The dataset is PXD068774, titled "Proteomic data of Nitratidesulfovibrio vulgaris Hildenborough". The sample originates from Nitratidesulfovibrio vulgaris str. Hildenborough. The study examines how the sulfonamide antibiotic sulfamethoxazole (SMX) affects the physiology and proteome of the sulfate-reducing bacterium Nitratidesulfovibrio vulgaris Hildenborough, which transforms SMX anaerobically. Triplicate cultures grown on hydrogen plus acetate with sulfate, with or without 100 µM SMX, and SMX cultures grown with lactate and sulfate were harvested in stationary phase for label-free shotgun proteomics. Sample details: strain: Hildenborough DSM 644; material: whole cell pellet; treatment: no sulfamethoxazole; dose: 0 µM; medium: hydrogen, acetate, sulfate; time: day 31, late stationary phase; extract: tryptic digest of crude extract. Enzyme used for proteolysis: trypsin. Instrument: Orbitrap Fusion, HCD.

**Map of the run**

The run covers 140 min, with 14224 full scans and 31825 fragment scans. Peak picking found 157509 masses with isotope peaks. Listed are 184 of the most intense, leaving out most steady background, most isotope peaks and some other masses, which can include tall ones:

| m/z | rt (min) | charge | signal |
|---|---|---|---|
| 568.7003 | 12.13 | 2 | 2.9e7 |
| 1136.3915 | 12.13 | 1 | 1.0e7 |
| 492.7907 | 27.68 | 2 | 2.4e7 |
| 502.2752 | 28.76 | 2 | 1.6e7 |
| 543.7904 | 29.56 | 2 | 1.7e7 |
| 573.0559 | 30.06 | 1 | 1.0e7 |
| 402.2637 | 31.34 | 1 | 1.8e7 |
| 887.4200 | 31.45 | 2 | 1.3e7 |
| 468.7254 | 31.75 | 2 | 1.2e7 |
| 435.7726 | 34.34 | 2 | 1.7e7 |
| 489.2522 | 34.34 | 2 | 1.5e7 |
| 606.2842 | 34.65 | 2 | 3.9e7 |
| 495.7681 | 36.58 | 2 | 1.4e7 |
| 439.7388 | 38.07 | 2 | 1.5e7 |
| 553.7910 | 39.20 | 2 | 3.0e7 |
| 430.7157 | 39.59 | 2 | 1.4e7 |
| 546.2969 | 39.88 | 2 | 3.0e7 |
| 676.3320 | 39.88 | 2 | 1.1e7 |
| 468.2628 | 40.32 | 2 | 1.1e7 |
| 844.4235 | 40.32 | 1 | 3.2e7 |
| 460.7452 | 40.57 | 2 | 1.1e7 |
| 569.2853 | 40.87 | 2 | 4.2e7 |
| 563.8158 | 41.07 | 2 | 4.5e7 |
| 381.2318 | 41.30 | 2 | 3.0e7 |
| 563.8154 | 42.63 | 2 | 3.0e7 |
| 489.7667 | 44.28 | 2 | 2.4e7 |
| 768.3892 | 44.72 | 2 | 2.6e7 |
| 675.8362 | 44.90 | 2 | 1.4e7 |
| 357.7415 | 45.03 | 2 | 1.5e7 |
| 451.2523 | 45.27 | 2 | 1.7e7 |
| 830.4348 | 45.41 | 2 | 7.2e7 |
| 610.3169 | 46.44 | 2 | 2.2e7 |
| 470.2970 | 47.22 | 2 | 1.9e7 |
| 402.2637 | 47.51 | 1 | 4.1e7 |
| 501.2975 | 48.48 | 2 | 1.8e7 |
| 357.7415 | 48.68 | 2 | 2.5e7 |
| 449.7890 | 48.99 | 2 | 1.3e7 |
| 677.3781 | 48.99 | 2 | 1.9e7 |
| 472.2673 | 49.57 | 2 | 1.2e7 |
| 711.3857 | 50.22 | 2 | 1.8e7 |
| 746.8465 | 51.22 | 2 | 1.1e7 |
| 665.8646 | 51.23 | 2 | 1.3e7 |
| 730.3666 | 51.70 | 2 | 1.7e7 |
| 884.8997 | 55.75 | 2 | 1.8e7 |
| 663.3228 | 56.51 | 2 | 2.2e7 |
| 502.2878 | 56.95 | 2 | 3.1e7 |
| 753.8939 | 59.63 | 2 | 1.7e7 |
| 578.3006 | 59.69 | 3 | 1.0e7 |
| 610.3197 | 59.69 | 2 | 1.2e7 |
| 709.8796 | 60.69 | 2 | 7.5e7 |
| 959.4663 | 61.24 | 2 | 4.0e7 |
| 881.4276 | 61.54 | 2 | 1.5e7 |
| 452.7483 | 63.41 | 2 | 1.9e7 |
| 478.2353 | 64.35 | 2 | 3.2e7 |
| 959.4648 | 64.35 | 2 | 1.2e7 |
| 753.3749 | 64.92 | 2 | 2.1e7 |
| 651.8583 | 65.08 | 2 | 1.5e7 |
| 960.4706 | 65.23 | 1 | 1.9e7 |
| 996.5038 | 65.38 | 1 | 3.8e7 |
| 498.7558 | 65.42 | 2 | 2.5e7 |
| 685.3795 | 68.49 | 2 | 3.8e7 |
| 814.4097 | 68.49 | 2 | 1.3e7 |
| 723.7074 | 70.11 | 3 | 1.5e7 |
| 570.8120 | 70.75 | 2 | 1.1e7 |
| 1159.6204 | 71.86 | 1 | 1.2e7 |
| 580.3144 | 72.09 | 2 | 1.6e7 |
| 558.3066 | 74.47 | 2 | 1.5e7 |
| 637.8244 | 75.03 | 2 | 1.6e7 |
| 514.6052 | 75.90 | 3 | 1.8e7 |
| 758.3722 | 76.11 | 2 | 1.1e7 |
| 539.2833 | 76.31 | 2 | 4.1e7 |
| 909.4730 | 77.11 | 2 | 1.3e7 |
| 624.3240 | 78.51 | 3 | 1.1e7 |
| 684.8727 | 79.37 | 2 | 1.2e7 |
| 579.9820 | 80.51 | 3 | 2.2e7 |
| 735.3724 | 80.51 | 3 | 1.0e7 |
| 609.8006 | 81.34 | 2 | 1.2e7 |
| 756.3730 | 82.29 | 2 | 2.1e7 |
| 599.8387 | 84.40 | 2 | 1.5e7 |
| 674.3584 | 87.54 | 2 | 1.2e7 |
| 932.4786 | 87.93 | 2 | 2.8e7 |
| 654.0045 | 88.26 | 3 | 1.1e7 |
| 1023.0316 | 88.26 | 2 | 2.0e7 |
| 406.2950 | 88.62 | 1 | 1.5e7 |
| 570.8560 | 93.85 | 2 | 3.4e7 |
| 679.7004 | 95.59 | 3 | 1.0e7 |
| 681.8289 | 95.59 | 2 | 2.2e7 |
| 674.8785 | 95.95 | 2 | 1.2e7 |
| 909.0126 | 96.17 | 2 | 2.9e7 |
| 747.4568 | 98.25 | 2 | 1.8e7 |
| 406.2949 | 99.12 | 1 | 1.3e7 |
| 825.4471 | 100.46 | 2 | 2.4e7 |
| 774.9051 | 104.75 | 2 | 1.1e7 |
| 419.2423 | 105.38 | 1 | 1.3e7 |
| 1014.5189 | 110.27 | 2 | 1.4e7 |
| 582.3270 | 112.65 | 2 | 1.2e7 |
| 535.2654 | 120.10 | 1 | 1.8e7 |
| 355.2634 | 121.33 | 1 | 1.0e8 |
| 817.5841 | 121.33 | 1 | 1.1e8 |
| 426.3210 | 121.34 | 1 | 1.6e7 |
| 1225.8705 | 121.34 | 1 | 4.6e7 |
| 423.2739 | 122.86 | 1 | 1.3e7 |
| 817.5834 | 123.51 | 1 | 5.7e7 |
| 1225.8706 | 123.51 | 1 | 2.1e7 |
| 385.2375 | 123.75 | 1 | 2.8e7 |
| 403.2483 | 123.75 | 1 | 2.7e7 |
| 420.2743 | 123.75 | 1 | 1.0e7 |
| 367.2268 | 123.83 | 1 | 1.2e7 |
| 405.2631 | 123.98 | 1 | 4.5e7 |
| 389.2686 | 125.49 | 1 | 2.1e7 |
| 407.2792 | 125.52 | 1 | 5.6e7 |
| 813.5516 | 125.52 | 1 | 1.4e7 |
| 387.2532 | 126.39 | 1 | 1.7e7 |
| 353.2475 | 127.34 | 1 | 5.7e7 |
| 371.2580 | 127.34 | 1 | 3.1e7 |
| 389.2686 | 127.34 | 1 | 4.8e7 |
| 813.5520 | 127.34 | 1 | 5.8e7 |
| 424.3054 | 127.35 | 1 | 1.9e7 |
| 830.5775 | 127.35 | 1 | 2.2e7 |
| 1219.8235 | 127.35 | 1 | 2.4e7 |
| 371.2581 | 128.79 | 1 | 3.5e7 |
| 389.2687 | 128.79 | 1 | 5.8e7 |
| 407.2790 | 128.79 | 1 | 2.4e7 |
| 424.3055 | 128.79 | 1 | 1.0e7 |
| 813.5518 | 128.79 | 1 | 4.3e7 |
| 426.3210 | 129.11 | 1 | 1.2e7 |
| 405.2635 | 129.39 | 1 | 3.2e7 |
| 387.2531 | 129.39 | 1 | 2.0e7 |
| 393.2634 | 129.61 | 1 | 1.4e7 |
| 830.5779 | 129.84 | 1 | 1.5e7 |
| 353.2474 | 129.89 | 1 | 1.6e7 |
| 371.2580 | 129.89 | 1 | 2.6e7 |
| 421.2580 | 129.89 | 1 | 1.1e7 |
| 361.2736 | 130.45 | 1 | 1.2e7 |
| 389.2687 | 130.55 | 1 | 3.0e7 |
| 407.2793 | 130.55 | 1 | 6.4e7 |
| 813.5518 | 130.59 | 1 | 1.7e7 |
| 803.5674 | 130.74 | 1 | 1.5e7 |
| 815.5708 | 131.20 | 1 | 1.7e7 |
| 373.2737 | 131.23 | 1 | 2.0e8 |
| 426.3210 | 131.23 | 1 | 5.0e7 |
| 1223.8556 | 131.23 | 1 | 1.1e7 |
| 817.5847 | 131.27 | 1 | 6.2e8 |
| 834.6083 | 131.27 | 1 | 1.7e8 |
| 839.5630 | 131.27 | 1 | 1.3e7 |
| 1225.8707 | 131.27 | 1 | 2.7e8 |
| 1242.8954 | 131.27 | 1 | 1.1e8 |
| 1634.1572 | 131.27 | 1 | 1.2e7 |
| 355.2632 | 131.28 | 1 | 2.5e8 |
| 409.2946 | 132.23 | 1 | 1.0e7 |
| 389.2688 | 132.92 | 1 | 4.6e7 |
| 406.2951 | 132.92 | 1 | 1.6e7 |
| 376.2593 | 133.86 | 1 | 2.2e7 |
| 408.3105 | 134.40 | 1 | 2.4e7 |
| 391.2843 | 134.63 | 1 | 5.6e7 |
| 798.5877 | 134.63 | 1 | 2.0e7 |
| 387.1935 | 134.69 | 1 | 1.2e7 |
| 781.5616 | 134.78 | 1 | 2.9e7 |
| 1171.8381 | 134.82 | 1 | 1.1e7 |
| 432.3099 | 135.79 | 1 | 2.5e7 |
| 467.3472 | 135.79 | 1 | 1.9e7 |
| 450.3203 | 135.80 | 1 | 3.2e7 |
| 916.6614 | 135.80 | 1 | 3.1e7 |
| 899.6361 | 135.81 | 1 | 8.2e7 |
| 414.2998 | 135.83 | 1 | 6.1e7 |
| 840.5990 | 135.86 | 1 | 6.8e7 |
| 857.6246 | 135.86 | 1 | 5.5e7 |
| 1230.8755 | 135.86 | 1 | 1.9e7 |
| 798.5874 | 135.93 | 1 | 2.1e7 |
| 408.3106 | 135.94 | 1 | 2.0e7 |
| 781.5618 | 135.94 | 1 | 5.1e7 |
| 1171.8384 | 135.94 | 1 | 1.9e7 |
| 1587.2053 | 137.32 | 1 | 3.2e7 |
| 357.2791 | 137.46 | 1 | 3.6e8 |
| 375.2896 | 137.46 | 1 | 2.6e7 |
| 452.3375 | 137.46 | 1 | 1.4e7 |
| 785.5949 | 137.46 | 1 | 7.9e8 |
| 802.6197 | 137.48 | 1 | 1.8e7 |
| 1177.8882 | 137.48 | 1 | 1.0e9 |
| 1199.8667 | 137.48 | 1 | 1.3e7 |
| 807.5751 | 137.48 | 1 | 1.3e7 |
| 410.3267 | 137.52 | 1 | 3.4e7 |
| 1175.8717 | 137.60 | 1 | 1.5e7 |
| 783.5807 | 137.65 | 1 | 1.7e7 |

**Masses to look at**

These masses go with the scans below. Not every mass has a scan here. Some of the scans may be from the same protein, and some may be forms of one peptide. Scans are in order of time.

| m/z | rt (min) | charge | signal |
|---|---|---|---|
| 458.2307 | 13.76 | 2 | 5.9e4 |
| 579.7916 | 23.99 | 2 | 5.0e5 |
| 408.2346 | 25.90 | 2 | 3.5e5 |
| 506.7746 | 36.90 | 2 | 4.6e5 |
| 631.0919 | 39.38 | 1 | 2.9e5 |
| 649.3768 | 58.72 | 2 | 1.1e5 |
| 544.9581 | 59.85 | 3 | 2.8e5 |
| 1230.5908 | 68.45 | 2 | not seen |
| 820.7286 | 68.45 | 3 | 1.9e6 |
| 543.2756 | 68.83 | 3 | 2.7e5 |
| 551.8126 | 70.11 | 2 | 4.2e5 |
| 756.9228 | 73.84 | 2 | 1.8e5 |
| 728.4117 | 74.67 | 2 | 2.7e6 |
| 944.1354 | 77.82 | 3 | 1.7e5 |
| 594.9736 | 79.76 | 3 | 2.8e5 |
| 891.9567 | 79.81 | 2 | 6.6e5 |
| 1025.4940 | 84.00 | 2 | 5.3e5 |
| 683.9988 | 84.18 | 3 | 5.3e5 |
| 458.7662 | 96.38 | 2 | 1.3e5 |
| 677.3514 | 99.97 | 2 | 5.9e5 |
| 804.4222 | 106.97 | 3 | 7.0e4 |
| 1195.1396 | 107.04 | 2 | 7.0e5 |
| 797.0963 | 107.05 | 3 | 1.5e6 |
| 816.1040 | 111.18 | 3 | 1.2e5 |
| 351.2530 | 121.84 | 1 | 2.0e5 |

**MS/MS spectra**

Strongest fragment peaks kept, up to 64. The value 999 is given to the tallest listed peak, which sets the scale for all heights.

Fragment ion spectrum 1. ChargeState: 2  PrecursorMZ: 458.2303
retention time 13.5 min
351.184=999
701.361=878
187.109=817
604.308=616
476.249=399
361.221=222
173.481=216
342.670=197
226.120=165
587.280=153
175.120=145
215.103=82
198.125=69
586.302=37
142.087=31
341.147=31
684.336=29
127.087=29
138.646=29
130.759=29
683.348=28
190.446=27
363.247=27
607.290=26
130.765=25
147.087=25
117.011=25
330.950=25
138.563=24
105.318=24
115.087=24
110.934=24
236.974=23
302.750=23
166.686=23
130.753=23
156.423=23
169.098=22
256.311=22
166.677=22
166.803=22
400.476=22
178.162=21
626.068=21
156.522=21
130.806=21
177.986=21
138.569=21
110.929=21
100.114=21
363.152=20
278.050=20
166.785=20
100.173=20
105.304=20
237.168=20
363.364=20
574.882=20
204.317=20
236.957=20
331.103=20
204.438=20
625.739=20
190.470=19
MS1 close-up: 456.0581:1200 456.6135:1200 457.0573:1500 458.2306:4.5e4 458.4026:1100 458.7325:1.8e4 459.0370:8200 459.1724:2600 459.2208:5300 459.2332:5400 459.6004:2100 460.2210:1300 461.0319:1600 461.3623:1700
Identified fragments: y1 +R (175.120) | y3 +SV (361.221) | y4 +D (476.249) | y5 +Q (604.308) | y6 +P (701.361) | y6^2+ (351.184) | b2 +DV (215.103) | y5-H2O (586.302) | y5-NH3 (587.280) | y6-H2O (683.348) | y6-NH3 (684.336) | y6-NH3^2+ (342.670) | a2 (187.109) | PQ-CO internal (198.125) | PQ internal (226.120) | PQD internal (341.147)
ID: DVPQDSVR
ID confidence: 99%

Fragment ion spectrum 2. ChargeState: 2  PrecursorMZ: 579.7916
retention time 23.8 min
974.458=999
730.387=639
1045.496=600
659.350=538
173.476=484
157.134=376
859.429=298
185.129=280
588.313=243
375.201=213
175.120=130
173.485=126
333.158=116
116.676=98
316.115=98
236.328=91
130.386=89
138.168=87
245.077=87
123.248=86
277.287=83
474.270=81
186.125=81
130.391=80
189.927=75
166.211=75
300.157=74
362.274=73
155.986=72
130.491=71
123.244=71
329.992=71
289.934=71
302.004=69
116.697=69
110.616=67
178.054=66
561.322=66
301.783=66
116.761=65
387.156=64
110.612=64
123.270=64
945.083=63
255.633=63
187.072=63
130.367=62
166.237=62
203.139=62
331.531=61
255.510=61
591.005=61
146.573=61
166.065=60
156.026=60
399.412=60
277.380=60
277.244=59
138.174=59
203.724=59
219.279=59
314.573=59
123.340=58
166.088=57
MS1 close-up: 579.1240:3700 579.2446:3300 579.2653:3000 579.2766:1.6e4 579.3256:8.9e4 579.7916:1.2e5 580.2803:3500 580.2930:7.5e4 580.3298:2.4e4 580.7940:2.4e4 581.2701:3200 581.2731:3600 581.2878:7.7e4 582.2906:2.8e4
Identified fragments: y1 +R (175.120) | y3 +AE (375.201) | y4 +V (474.270) | y5 +N (588.313) | y6 +A (659.350) | y7 +A (730.387) | y8 +E (859.429) | y9 +D (974.458) | y10 +A (1045.496) | b2 +IA (185.129) | b3 +D (300.157) | a2 (157.134) | AD internal (187.072) | DE internal (245.077) | ADE internal (316.115) | ADEA internal (387.156)
ID: IADEAANVAER
ID confidence: 99%

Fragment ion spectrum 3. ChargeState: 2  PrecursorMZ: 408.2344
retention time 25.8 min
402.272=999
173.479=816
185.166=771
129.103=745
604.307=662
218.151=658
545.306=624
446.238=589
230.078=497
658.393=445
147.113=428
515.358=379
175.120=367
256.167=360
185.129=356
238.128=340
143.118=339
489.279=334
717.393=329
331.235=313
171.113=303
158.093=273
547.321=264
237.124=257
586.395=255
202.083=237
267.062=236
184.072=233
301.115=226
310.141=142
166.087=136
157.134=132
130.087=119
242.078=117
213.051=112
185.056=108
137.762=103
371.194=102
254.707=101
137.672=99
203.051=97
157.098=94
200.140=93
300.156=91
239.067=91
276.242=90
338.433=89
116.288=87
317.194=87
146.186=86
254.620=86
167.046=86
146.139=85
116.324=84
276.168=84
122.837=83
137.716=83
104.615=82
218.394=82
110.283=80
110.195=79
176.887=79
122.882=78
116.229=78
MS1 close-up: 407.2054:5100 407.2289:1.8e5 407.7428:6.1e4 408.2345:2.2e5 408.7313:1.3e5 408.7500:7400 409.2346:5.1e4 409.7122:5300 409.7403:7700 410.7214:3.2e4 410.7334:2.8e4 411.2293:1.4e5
Identified fragments: y1 +K (147.113) | y2 +A (218.151) | y3 +L (331.235) | y4 +A (402.272) | y5 +I (515.358) | y6 +A (586.395) | b2 +ND (230.078) | b3 +A (301.115) | y1-H2O (129.103) | y1-NH3 (130.087) | y2-H2O (200.140) | b2-NH3 (213.051) | a2 (202.083) | AIA internal (256.167) | DAI internal (300.156) | DAIA internal (371.194)
ID: NDAIALAK
ID confidence: 99%

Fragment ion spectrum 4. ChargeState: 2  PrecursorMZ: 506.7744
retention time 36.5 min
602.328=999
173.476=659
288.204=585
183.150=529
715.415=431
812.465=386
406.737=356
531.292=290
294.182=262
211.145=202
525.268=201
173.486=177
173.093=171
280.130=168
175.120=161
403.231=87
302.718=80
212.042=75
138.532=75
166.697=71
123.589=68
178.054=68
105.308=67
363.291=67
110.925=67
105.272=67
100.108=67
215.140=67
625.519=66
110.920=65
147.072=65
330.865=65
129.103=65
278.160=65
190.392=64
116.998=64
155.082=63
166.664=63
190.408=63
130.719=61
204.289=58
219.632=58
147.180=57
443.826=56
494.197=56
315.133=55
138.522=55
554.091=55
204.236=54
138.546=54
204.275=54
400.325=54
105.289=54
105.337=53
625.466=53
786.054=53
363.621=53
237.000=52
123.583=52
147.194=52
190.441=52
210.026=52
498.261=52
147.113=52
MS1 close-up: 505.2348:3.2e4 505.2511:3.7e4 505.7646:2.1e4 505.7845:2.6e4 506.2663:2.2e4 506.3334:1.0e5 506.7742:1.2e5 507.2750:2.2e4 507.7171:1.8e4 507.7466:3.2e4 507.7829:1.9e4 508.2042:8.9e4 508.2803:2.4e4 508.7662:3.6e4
Identified fragments: y1 +R (175.120) | y2 +L (288.204) | y3 +D (403.231) | y4 +Q (531.292) | y5 +A (602.328) | y6 +L (715.415) | y7 +P (812.465) | y7^2+ (406.737) | b3-H2O (280.130) | a2 (173.093) | prec-NH3^2+ (498.261) | PL-CO internal (183.150) | PL internal (211.145) | AQD internal (315.133) | PLAQD internal (525.268)
ID: EAPLAQDLR
ID confidence: 99%

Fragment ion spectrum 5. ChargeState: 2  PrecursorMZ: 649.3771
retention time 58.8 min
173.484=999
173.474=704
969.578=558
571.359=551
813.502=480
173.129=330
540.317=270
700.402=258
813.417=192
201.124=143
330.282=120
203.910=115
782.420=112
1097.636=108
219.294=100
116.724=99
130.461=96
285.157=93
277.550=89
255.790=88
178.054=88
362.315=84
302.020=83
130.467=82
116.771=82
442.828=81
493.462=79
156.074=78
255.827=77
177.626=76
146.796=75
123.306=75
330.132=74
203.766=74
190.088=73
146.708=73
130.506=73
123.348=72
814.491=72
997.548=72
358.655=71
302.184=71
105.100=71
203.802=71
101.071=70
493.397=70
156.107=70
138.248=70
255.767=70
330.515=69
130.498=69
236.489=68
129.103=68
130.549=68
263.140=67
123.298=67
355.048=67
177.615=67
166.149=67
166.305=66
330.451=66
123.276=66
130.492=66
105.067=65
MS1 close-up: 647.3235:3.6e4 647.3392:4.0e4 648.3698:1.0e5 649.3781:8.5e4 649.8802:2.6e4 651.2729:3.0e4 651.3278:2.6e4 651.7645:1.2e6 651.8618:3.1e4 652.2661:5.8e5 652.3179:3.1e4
Identified fragments: y5 (571.359) | y6 +E (700.402) | y9 +GVL (969.578) | y10 +Q (1097.636) | b2 +TV (201.124) | y10-H2O^2+ (540.317) | a2 (173.129) | VQG internal (285.157) | immonium Q (101.071)
ID: TVQGVLEPIVSR
ID confidence: 90%

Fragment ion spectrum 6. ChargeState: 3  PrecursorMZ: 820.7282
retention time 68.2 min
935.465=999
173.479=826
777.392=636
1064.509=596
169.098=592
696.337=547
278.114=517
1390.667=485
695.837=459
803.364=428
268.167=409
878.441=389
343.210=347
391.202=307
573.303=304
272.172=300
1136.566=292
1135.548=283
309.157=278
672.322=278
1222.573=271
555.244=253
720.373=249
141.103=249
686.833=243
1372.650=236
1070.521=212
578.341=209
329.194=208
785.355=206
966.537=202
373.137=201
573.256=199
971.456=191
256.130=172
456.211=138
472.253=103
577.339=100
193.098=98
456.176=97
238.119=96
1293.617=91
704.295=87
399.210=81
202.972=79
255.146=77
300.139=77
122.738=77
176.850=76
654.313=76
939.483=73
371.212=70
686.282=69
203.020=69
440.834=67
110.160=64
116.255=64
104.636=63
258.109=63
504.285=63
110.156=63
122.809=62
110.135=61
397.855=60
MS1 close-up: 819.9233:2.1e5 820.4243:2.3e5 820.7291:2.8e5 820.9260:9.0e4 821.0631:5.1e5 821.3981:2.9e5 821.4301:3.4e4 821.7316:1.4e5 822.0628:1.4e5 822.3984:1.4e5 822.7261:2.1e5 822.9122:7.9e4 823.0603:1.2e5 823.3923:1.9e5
Identified fragments: y2 +PR (272.172) | y3 +A (343.210) | y4 +E (472.253) | y5 +T (573.303) | y6 +F (720.373) | y7 +G (777.392) | y8 +T (878.441) | y9 +G (935.465) | y10 +E (1064.509) | y11 +A (1135.548) | y12 +S (1222.573) | y13 +A (1293.617) | y14 +P (1390.667) | y14^2+ (695.837) | b3 +AGE (258.109) | b4 +D (373.137) | b6 +TV (573.256) | b7 +V (672.322) | b8 +M (803.364) | b10 +PA (971.456) | b11 +V (1070.521) | y2-NH3 (255.146) | y14-H2O (1372.650) | y14-H2O^2+ (686.833) | b5-H2O (456.176) | b6-H2O (555.244) | b7-H2O (654.313) | b8-H2O (785.355) | PA-CO internal (141.103) | PA internal (169.098) | PAS-H2O internal (238.119) | PAS internal (256.130) | PAV internal (268.167) | MPA internal (300.139) | VMPA internal (399.210) | PASAE internal (456.211) | y14^2+ iso1 (696.337)
ID: AGEDTVVMPAVPASAEGTGFTEAPR
ID confidence: 99%

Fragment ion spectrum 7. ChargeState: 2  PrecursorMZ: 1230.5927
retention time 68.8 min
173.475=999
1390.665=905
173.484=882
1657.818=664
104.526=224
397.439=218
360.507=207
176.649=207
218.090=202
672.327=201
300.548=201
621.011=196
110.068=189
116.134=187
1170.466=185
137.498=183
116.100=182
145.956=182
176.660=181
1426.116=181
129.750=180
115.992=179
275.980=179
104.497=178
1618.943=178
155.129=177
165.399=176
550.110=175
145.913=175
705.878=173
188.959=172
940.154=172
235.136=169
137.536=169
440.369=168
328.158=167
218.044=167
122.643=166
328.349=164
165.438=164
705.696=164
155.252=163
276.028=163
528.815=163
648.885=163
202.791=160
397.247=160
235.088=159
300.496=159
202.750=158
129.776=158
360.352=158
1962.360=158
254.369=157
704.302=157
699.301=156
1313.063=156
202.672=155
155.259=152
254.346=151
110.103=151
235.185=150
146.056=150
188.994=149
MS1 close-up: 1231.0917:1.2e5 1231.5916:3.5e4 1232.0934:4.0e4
Identified fragments: y14 (1390.665) | y17 +PAV (1657.818) | b7 (672.327)
ID: AGEDTVVMPAVPASAEGTGFTEAPR
ID confidence: 60%

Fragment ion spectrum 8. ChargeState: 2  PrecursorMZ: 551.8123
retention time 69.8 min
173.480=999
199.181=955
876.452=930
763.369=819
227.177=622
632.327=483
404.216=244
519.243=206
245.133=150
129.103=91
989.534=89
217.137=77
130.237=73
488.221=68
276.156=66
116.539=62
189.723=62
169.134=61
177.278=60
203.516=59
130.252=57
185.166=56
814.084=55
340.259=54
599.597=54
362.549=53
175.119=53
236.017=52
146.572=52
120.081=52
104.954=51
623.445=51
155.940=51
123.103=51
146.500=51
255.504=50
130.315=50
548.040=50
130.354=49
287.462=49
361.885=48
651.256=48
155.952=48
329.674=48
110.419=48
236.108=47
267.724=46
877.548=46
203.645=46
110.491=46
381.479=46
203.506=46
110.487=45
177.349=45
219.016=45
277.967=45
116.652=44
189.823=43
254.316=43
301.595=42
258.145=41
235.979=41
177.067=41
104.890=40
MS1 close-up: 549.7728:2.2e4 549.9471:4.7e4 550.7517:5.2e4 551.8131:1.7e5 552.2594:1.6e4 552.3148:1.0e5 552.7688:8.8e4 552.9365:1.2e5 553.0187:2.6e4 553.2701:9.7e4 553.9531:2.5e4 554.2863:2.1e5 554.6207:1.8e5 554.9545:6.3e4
Identified fragments: y2 +EK (276.156) | y4 +GA (404.216) | y5 +D (519.243) | y6 +L (632.327) | y7 +M (763.369) | y8 +I (876.452) | y9 +L (989.534) | b2 +LL (227.177) | b3 +I (340.259) | y1-H2O (129.103) | y2-H2O (258.145) | a2 (199.181) | IM-CO internal (217.137) | IM internal (245.133)
ID: LLIMLDGAEK
ID confidence: 99%

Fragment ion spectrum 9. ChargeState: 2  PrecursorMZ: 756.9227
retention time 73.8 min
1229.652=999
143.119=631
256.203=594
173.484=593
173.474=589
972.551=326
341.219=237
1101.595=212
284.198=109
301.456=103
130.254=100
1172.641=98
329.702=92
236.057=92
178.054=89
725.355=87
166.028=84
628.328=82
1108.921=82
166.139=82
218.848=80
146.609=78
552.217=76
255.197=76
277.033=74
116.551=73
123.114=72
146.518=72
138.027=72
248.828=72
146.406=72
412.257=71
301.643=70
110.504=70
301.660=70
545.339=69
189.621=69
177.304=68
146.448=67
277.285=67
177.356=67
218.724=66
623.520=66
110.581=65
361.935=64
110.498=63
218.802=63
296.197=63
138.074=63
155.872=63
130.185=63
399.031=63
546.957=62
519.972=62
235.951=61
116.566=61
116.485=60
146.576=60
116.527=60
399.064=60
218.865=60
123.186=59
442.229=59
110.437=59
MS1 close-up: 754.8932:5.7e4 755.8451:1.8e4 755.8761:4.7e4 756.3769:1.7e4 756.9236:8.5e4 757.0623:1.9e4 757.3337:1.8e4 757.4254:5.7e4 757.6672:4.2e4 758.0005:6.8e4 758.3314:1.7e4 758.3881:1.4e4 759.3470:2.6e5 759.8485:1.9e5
Identified fragments: y5 (545.339) | y9 (972.551) | y10 +E (1101.595) | y11 +A (1172.641) | y12 +G (1229.652) | b2 +(+57.02)-LI (284.198) | b3 +G (341.219) | b4 +A (412.257) | a1 (143.119) | a2 (256.203)
ID: (+57.02)-LIGAEGEQLGIISR
ID confidence: 35%

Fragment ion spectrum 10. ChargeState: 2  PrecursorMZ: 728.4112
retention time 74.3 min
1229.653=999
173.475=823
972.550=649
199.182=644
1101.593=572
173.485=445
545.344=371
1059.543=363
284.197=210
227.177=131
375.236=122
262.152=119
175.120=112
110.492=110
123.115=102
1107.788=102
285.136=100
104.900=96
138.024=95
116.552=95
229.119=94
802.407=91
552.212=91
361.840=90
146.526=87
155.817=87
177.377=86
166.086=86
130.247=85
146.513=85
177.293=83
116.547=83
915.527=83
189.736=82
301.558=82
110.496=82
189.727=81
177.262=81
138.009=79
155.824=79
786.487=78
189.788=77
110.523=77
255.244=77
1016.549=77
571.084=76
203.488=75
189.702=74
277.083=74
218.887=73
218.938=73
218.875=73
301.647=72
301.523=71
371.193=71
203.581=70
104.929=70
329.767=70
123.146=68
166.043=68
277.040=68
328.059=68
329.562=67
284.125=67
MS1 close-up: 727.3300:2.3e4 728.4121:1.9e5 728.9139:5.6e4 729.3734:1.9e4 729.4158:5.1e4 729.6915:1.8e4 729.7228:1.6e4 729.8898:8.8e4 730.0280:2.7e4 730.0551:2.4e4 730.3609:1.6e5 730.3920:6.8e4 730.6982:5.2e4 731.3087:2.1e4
Identified fragments: y1 +R (175.120) | y2 +S (262.152) | y3 +I (375.236) | y5 +GI (545.344) | y7 +QL (786.487) | y8 +E (915.527) | y9 +G (972.550) | y10 +E (1101.593) | y12 +GA (1229.653) | b2 +LI (227.177) | b3 +G (284.197) | a2 (199.182) | EQL internal (371.193)
ID: LIGAEGEQLGIISR
ID confidence: 99%

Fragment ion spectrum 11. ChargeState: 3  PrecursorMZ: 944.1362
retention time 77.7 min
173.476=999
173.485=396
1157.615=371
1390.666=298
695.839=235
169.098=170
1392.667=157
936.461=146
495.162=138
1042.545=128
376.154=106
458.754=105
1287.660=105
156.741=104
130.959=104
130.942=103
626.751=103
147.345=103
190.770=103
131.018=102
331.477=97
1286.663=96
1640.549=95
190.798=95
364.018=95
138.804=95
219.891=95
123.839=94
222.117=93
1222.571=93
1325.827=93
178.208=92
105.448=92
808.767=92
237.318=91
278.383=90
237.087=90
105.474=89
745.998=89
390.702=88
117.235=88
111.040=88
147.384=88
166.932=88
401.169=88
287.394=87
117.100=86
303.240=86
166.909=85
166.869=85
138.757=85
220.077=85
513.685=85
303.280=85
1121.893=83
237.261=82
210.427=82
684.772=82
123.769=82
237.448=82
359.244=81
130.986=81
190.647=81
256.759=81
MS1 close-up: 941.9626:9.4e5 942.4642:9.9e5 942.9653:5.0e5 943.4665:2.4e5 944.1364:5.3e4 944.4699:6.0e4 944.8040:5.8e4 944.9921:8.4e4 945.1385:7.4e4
Against scan 6, the neutral mass is about 370.22 Da heavier. The peaks in common include scan 6's y12, y14 and y14^2+. Shifted by that mass: scan 6's b7 to 1042.545 (b10 here).
Identified fragments: y12 (1222.571) | y14 +PA (1390.666) | y14^2+ (695.839) | b10 (1042.545)
ID: EIKAGEDTVVMPAVPASAEGTGFTEAPR
ID confidence: 60%

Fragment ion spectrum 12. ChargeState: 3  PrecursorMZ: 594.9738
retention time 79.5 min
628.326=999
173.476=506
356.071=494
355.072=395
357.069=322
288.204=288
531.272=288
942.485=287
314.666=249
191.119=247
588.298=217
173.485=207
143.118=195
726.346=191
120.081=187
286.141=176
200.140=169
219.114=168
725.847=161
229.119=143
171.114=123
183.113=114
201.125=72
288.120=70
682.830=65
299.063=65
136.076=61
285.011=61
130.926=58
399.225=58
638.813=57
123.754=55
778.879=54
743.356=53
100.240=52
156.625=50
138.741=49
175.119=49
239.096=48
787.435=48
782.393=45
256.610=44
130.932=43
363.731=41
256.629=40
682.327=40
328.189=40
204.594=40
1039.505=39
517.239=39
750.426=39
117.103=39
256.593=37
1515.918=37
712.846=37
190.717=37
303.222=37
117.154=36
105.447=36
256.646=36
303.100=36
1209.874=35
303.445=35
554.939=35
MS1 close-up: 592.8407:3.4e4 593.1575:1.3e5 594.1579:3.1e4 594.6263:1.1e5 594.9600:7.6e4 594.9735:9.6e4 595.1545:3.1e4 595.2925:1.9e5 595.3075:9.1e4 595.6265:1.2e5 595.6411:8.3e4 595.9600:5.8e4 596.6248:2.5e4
Identified fragments: y1 +R (175.119) | y4 +PVC(+57.02) (531.272) | y5 +P (628.326) | y5^2+ (314.666) | y6 +D (743.356) | b2 +GL (171.114) | b3 +D (286.141) | b4 +L (399.225) | y10-H2O (1039.505) | a2 (143.118) | TAD internal (288.120) | DLV internal (328.189)
ID: GLDLVEVAATADPPVC(+57.02)R
ID confidence: 90%

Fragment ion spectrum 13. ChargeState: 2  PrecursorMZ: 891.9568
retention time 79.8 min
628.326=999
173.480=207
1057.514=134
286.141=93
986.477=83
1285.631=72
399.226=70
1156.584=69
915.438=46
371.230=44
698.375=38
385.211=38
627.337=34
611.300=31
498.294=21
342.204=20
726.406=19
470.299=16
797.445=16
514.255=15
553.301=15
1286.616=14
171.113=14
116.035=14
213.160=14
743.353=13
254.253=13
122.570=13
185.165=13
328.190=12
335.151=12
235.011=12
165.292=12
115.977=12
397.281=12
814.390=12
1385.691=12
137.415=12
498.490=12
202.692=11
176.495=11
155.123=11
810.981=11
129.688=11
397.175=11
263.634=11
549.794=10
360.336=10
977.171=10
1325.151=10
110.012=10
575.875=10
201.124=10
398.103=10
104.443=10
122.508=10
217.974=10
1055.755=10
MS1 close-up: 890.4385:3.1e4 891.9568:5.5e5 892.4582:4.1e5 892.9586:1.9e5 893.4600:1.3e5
Same neutral mass as scan 12, in a different charge state and at about the same time. Shared peaks include scan 12's b2, b3, b4, y5 and y6.
Identified fragments: y2 +C(+57.02)R (335.151) | y5 +PPV (628.326) | y6 +D (743.353) | y7 +A (814.390) | y8 +T (915.438) | y9 +A (986.477) | y10 +A (1057.514) | y11 +V (1156.584) | y12 +E (1285.631) | b2 +GL (171.113) | b3 +D (286.141) | b4 +L (399.226) | b5 +V (498.294) | b6 +E (627.337) | b7 +V (726.406) | b8 +A (797.445) | y5-NH3 (611.300) | a4 (371.230) | a5 (470.299) | LV-CO internal (185.165) | LV internal (213.160) | DLV internal (328.190) | LDL internal (342.204)
ID: GLDLVEVAATADPPVC(+57.02)R
ID confidence: 99%

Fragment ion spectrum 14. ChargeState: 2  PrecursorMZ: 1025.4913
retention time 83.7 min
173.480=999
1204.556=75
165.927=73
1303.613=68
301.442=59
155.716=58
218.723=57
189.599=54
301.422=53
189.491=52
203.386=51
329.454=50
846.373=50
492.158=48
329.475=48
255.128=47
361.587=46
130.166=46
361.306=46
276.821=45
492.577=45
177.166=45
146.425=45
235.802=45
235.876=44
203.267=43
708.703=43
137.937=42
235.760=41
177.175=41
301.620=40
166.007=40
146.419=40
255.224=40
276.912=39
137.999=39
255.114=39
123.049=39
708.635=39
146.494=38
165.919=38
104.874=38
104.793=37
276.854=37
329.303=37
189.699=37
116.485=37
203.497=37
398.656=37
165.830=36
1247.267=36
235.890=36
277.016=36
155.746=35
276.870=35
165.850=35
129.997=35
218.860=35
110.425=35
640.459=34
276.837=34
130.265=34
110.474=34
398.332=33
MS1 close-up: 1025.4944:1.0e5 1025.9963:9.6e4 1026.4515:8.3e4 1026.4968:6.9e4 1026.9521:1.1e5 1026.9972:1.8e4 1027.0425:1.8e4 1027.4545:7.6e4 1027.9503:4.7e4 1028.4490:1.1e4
Identified fragments: y6 (846.373) | y10 (1204.556) | y11 +V (1303.613)
ID: IDNYQIVSASLWNC(+57.02)NPR
ID confidence: 60%

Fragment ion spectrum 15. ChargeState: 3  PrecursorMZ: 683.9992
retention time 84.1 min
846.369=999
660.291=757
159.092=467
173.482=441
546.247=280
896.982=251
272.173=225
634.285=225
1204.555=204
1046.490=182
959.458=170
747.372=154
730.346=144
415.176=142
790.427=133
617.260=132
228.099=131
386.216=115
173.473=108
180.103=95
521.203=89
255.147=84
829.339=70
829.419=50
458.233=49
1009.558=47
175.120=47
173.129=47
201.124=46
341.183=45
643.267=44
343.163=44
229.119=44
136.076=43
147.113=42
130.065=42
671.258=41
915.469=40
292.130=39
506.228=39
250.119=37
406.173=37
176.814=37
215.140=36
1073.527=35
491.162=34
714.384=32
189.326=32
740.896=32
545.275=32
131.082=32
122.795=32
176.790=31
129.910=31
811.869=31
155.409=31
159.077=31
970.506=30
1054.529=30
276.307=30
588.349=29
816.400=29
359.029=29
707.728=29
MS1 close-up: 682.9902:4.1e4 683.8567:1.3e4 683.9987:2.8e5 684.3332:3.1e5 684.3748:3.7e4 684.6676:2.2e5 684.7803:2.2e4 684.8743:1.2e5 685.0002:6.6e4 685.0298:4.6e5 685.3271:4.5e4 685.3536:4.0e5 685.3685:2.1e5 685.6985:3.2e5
Identified fragments: y1 +R (175.120) | y2 +P (272.173) | y3 +N (386.216) | y4 +C(+57.02) (546.247) | y5 +N (660.291) | y6 +W (846.369) | y7 +L (959.458) | y8 +S (1046.490) | y10 +SA (1204.555) | b2 +ID (229.119) | b3 +N (343.163) | b4 +Y (506.228) | b5 +Q (634.285) | b6 +I (747.372) | y2-NH3 (255.147) | y5-NH3 (643.267) | y6-NH3 (829.339) | y6-NH3^2+ (415.176) | b5-NH3 (617.260) | b6-NH3 (730.346) | b7-NH3 (829.419) | b8-H2O (915.469) | b10-H2O (1073.527) | a2 (201.124) | SA-CO internal (131.082) | SA internal (159.077) | YQ internal (292.130) | NYQ internal (406.173) | DNYQ internal (521.203) | immonium Y (136.076) | immonium W (159.092)
ID: IDNYQIVSASLWNC(+57.02)NPR
ID confidence: 99%

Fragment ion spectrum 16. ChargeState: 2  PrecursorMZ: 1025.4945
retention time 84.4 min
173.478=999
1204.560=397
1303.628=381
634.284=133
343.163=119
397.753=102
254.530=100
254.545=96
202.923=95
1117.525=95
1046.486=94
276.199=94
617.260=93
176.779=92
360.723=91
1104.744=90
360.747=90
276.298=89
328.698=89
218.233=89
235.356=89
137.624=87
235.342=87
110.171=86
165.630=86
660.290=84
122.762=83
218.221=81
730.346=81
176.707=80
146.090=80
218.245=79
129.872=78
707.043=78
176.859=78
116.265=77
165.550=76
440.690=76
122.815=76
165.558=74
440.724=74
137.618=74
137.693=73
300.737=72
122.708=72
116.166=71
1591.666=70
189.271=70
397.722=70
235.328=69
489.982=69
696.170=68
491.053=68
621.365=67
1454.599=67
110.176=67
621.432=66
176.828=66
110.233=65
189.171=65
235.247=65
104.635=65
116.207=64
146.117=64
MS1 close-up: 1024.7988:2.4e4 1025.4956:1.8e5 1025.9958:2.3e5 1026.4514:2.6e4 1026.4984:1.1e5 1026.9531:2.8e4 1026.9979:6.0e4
The same neutral mass as scan 15, in a different charge state and at about the same time. The peaks in common include scan 15's b3, b5, y5, y8 and y10.
Identified fragments: y5 (660.290) | y8 +SLW (1046.486) | y9 +A (1117.525) | y10 +S (1204.560) | y11 +V (1303.628) | b3 +IDN (343.163) | b5 +YQ (634.284) | b5-NH3 (617.260) | b6-NH3 (730.346)
ID: IDNYQIVSASLWNC(+57.02)NPR
ID confidence: 90%

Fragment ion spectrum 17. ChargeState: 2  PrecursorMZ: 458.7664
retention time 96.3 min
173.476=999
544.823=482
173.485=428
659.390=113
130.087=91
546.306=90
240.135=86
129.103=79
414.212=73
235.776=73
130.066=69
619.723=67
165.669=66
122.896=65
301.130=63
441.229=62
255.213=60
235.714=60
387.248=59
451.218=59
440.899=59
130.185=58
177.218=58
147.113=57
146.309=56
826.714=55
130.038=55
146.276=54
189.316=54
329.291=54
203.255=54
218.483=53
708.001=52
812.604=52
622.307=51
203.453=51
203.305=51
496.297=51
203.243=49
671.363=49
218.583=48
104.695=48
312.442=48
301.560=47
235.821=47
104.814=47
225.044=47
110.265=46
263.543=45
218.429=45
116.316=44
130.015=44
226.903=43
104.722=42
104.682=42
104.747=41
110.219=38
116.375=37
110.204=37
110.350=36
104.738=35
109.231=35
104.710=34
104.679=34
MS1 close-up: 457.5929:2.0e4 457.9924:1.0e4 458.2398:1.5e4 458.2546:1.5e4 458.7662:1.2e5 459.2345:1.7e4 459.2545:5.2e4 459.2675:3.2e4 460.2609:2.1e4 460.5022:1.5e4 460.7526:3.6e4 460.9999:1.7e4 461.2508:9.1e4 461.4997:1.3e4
Identified fragments: y1 +K (147.113) | y4 +HYV (546.306) | y5 +L (659.390) | b6 (671.363) | y1-H2O (129.103) | y1-NH3 (130.087) | b3-H2O (240.135)
ID: GSLLHYVK
ID confidence: 90%

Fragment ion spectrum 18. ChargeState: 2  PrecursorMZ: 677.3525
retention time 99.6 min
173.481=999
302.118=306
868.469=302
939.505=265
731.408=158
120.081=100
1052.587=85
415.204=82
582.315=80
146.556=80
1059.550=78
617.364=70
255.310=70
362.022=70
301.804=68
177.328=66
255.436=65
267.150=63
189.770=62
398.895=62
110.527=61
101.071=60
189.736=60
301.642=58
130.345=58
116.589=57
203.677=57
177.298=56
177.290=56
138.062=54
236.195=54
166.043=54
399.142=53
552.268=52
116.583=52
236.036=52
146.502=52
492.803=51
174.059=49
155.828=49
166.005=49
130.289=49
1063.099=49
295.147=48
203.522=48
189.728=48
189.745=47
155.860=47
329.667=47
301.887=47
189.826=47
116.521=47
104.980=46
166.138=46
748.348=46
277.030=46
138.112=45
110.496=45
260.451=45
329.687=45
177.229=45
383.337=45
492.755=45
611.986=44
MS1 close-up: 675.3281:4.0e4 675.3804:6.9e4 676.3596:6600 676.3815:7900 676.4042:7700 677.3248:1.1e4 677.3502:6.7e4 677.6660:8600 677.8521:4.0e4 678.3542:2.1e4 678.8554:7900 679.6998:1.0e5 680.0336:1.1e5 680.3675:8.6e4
Identified fragments: y5 (617.364) | y6 +N (731.408) | y7 +H (868.469) | y8 +A (939.505) | y9 +L (1052.587) | b1 +(+42.01)-M (174.059) | b2 +Q (302.118) | b3 +L (415.204) | y10-NH3^2+ (582.315) | immonium Q (101.071)
ID: (+42.01)-MQLAHNLLSER
ID confidence: 99%

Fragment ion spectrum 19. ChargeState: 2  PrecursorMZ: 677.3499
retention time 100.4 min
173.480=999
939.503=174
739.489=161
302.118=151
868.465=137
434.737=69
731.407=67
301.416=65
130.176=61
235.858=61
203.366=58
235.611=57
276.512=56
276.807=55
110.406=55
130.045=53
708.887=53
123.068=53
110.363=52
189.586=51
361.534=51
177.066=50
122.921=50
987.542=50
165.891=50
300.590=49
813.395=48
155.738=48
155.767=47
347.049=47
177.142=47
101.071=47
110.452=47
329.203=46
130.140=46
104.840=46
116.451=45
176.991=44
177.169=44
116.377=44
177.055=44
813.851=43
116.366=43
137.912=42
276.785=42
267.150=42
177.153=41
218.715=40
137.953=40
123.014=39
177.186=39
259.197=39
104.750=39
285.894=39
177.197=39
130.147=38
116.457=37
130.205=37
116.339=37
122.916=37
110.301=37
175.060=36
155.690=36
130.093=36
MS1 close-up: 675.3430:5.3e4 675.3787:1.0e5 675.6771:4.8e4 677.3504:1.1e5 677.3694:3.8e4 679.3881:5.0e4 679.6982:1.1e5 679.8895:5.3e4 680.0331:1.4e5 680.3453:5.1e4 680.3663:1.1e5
The same precursor as scan 18. The peaks in common include scan 18's b2, y6, y7 and y8.
Identified fragments: y6 (731.407) | y7 +H (868.465) | y7^2+ (434.737) | y8 +A (939.503) | b2 +(+42.01)-MQ (302.118) | immonium Q (101.071)
ID: (+42.01)-MQLAHNLLSER
ID confidence: 90%

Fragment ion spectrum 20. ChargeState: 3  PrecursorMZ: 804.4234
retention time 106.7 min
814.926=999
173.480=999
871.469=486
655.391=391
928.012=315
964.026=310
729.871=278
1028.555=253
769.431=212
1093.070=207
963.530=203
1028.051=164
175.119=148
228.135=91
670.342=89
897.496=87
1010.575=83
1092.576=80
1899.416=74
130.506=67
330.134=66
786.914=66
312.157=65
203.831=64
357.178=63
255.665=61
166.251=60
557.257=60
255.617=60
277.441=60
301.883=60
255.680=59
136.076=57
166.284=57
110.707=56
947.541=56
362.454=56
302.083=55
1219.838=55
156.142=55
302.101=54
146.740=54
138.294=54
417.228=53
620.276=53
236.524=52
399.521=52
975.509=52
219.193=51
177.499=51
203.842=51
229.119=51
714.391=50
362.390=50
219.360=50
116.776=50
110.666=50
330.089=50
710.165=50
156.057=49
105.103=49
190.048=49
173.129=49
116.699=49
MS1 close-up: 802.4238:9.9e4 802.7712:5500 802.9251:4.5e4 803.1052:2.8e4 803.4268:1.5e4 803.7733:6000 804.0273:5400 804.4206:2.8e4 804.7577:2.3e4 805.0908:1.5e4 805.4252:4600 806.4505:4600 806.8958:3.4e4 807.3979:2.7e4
Identified fragments: y1 +R (175.119) | y6 (655.391) | y7 +N (769.431) | y8 +Q (897.496) | y9 +I (1010.575) | y13^2+ (729.871) | y15^2+ +GI (814.926) | y16^2+ +I (871.469) | y17^2+ +L (928.012) | y18^2+ +A (963.530) | y19^2+ +E (1028.051) | y20^2+ +E (1092.576) | b3 +GAV (228.135) | b4 +E (357.178) | b6 +EA (557.257) | b7 +L (670.342) | VE internal (229.119) | y18^2+ iso1 (964.026) | y19^2+ iso1 (1028.555)
ID: GAVEEALIGIPVDDIQNPVNVAR, carrying a sodium ion in place of a proton (+21.982 Da) at an undetermined site
ID confidence: 90%

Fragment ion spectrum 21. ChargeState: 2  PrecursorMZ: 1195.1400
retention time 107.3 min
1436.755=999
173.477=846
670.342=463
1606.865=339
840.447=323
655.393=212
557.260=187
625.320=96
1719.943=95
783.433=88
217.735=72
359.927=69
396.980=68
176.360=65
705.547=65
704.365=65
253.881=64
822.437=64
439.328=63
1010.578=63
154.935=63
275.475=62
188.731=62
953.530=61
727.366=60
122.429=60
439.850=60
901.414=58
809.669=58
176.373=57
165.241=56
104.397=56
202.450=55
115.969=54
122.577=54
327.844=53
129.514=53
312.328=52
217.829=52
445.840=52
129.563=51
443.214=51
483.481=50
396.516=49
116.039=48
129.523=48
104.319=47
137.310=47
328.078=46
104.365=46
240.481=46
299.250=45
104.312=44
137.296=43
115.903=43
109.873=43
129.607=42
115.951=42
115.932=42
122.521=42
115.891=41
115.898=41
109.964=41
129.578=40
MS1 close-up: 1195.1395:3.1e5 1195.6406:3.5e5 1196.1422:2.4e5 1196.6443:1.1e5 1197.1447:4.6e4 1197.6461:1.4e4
Compared with scan 20, this peptide measures about 21.98 Da lighter. The peaks in common include scan 20's b6, b7, y6 and y9.
Identified fragments: y6 (655.393) | y9 +IQN (1010.578) | y13 (1436.755) | y15 +GI (1606.865) | y16 +I (1719.943) | b6 (557.260) | b7 +L (670.342) | b8 +I (783.433) | b9 +G (840.447) | b10 +I (953.530) | b9-H2O (822.437) | EEAL internal (443.214)
ID: GAVEEALIGIPVDDIQNPVNVAR
ID confidence: 90%

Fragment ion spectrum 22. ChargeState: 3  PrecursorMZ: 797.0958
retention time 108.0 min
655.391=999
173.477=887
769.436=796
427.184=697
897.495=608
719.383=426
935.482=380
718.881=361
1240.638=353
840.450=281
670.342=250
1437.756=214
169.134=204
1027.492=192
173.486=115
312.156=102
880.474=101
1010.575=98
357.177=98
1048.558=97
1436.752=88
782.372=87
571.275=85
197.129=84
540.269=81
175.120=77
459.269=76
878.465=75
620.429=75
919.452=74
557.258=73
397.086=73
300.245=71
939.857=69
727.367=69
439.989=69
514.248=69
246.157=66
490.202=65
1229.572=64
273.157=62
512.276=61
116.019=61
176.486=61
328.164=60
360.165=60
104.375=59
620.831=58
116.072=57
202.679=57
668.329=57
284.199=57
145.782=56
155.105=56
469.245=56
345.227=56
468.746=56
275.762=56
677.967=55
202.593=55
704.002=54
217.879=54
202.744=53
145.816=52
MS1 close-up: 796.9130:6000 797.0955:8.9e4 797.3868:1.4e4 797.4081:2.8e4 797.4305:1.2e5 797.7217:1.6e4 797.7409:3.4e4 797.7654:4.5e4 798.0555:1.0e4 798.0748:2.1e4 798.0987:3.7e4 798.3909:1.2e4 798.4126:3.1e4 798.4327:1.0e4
Same neutral mass as scan 21, at another charge. Shared peaks include scan 21's b6, b7, b9, y6, y9 and y13.
Identified fragments: y1 +R (175.120) | y2 +A (246.157) | y3 +V (345.227) | y4 +N (459.269) | y6 +PV (655.391) | y7 +N (769.436) | y8 +Q (897.495) | y9 +I (1010.575) | y11 +DD (1240.638) | y13 +PV (1436.752) | y13^2+ (718.881) | b4 (357.177) | b6 +EA (557.258) | b7 +L (670.342) | b9 +IG (840.450) | y8-NH3 (880.474) | PV-CO internal (169.134) | PV internal (197.129) | LIG internal (284.199) | PVD internal (312.156) | PVDD internal (427.184) | PVDDI internal (540.269) | PVDDIQ internal (668.329) | y13^2+ iso1 (719.383)
ID: GAVEEALIGIPVDDIQNPVNVAR
ID confidence: 99%

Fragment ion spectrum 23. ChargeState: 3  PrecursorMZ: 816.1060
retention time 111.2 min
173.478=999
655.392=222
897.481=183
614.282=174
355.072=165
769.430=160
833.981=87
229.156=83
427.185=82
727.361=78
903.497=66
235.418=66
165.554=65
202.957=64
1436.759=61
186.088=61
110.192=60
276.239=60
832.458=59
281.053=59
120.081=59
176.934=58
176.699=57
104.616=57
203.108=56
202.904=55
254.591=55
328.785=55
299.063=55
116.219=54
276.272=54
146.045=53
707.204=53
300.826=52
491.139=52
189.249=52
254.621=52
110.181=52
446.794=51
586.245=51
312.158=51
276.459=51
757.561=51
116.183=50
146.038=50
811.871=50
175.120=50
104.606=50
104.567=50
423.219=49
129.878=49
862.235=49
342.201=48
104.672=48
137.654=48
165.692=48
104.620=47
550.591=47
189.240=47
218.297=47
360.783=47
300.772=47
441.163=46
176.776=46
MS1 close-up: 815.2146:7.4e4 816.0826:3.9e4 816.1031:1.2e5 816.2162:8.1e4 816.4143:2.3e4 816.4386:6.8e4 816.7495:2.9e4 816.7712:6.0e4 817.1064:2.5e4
Identified fragments: y1 +R (175.120) | y6 (655.392) | y7 +N (769.430) | y13 (1436.759) | b2 +(+57.02)-GA (186.088) | b6 (614.282) | b7 +L (727.361) | b9 +IG (897.481)
ID: (+57.02)-GAVEEALIGIPVDDIQNPVNVAR
ID confidence: 35%

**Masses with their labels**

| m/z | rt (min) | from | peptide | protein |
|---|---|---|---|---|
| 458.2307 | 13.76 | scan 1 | DVPQDSVR | infC |
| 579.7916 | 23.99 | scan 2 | IADEAANVAER | Phosphate-specific transport system accessory protein PhoU (Q72C09) |
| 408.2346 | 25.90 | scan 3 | NDAIALAK | infC |
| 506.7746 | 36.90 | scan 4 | EAPLAQDLR | Phosphate-specific transport system accessory protein PhoU (Q72C09) |
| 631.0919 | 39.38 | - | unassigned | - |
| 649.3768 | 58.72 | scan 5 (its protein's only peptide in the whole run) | TVQGVLEPIVSR | truA (rests on one peptide) |
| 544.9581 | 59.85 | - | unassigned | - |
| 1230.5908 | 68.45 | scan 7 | AGEDTVVMPAVPASAEGTGFTEAPR (uncertain) | hysA, if the peptide is right |
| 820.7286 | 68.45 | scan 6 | AGEDTVVMPAVPASAEGTGFTEAPR | hysA |
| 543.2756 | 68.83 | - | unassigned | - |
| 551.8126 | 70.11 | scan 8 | LLIMLDGAEK | Phosphate-specific transport system accessory protein PhoU (Q72C09) |
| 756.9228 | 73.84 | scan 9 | (+57.02)-LIGAEGEQLGIISR (only a guess) | infC, if the peptide is right |
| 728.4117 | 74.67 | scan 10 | LIGAEGEQLGIISR | infC |
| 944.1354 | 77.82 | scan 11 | EIKAGEDTVVMPAVPASAEGTGFTEAPR (uncertain) | hysA, if the peptide is right |
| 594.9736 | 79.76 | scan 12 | GLDLVEVAATADPPVC(+57.02)R | infC |
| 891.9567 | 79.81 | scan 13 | GLDLVEVAATADPPVC(+57.02)R | infC |
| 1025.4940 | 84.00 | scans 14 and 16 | IDNYQIVSASLWNC(+57.02)NPR | hysA |
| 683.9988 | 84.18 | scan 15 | IDNYQIVSASLWNC(+57.02)NPR | hysA |
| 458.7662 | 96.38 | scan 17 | GSLLHYVK | hysA |
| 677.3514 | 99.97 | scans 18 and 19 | (+42.01)-MQLAHNLLSER | Phosphate-specific transport system accessory protein PhoU (Q72C09) |
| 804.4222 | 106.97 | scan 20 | GAVEEALIGIPVDDIQNPVNVAR with a sodium ion in place of a proton (+21.982 Da); the site is not settled | hysA |
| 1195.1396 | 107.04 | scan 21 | GAVEEALIGIPVDDIQNPVNVAR | hysA |
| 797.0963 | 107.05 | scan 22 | GAVEEALIGIPVDDIQNPVNVAR | hysA |
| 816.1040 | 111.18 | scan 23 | (+57.02)-GAVEEALIGIPVDDIQNPVNVAR (only a guess) | hysA, if the peptide is right |
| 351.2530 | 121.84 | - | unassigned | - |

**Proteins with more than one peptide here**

- Scans 1, 3, 10, 12 and 13: 4 peptides of Translation initiation factor IF-3 (infC, Q728R6). These scans cover residues 4-11, 23-44 and 47-63 of its 176 residues. Scan 9 may belong here too.
- Scans 2, 4, 8, 18 and 19: 4 peptides of Phosphate-specific transport system accessory protein PhoU (DVU_1475, Q72C09). These scans cover residues 1-11, 19-28, 73-81 and 96-106 of its 225 residues.
- Scans 6, 15, 16, 17, 20, 21 and 22: 4 peptides of Periplasmic [NiFe] hydrogenase large subunit (hysA, Q72AS3). These scans cover residues 398-430, 436-452 and 459-481 of its 510 residues. Scans 7, 11, 14 and 23 may belong here too.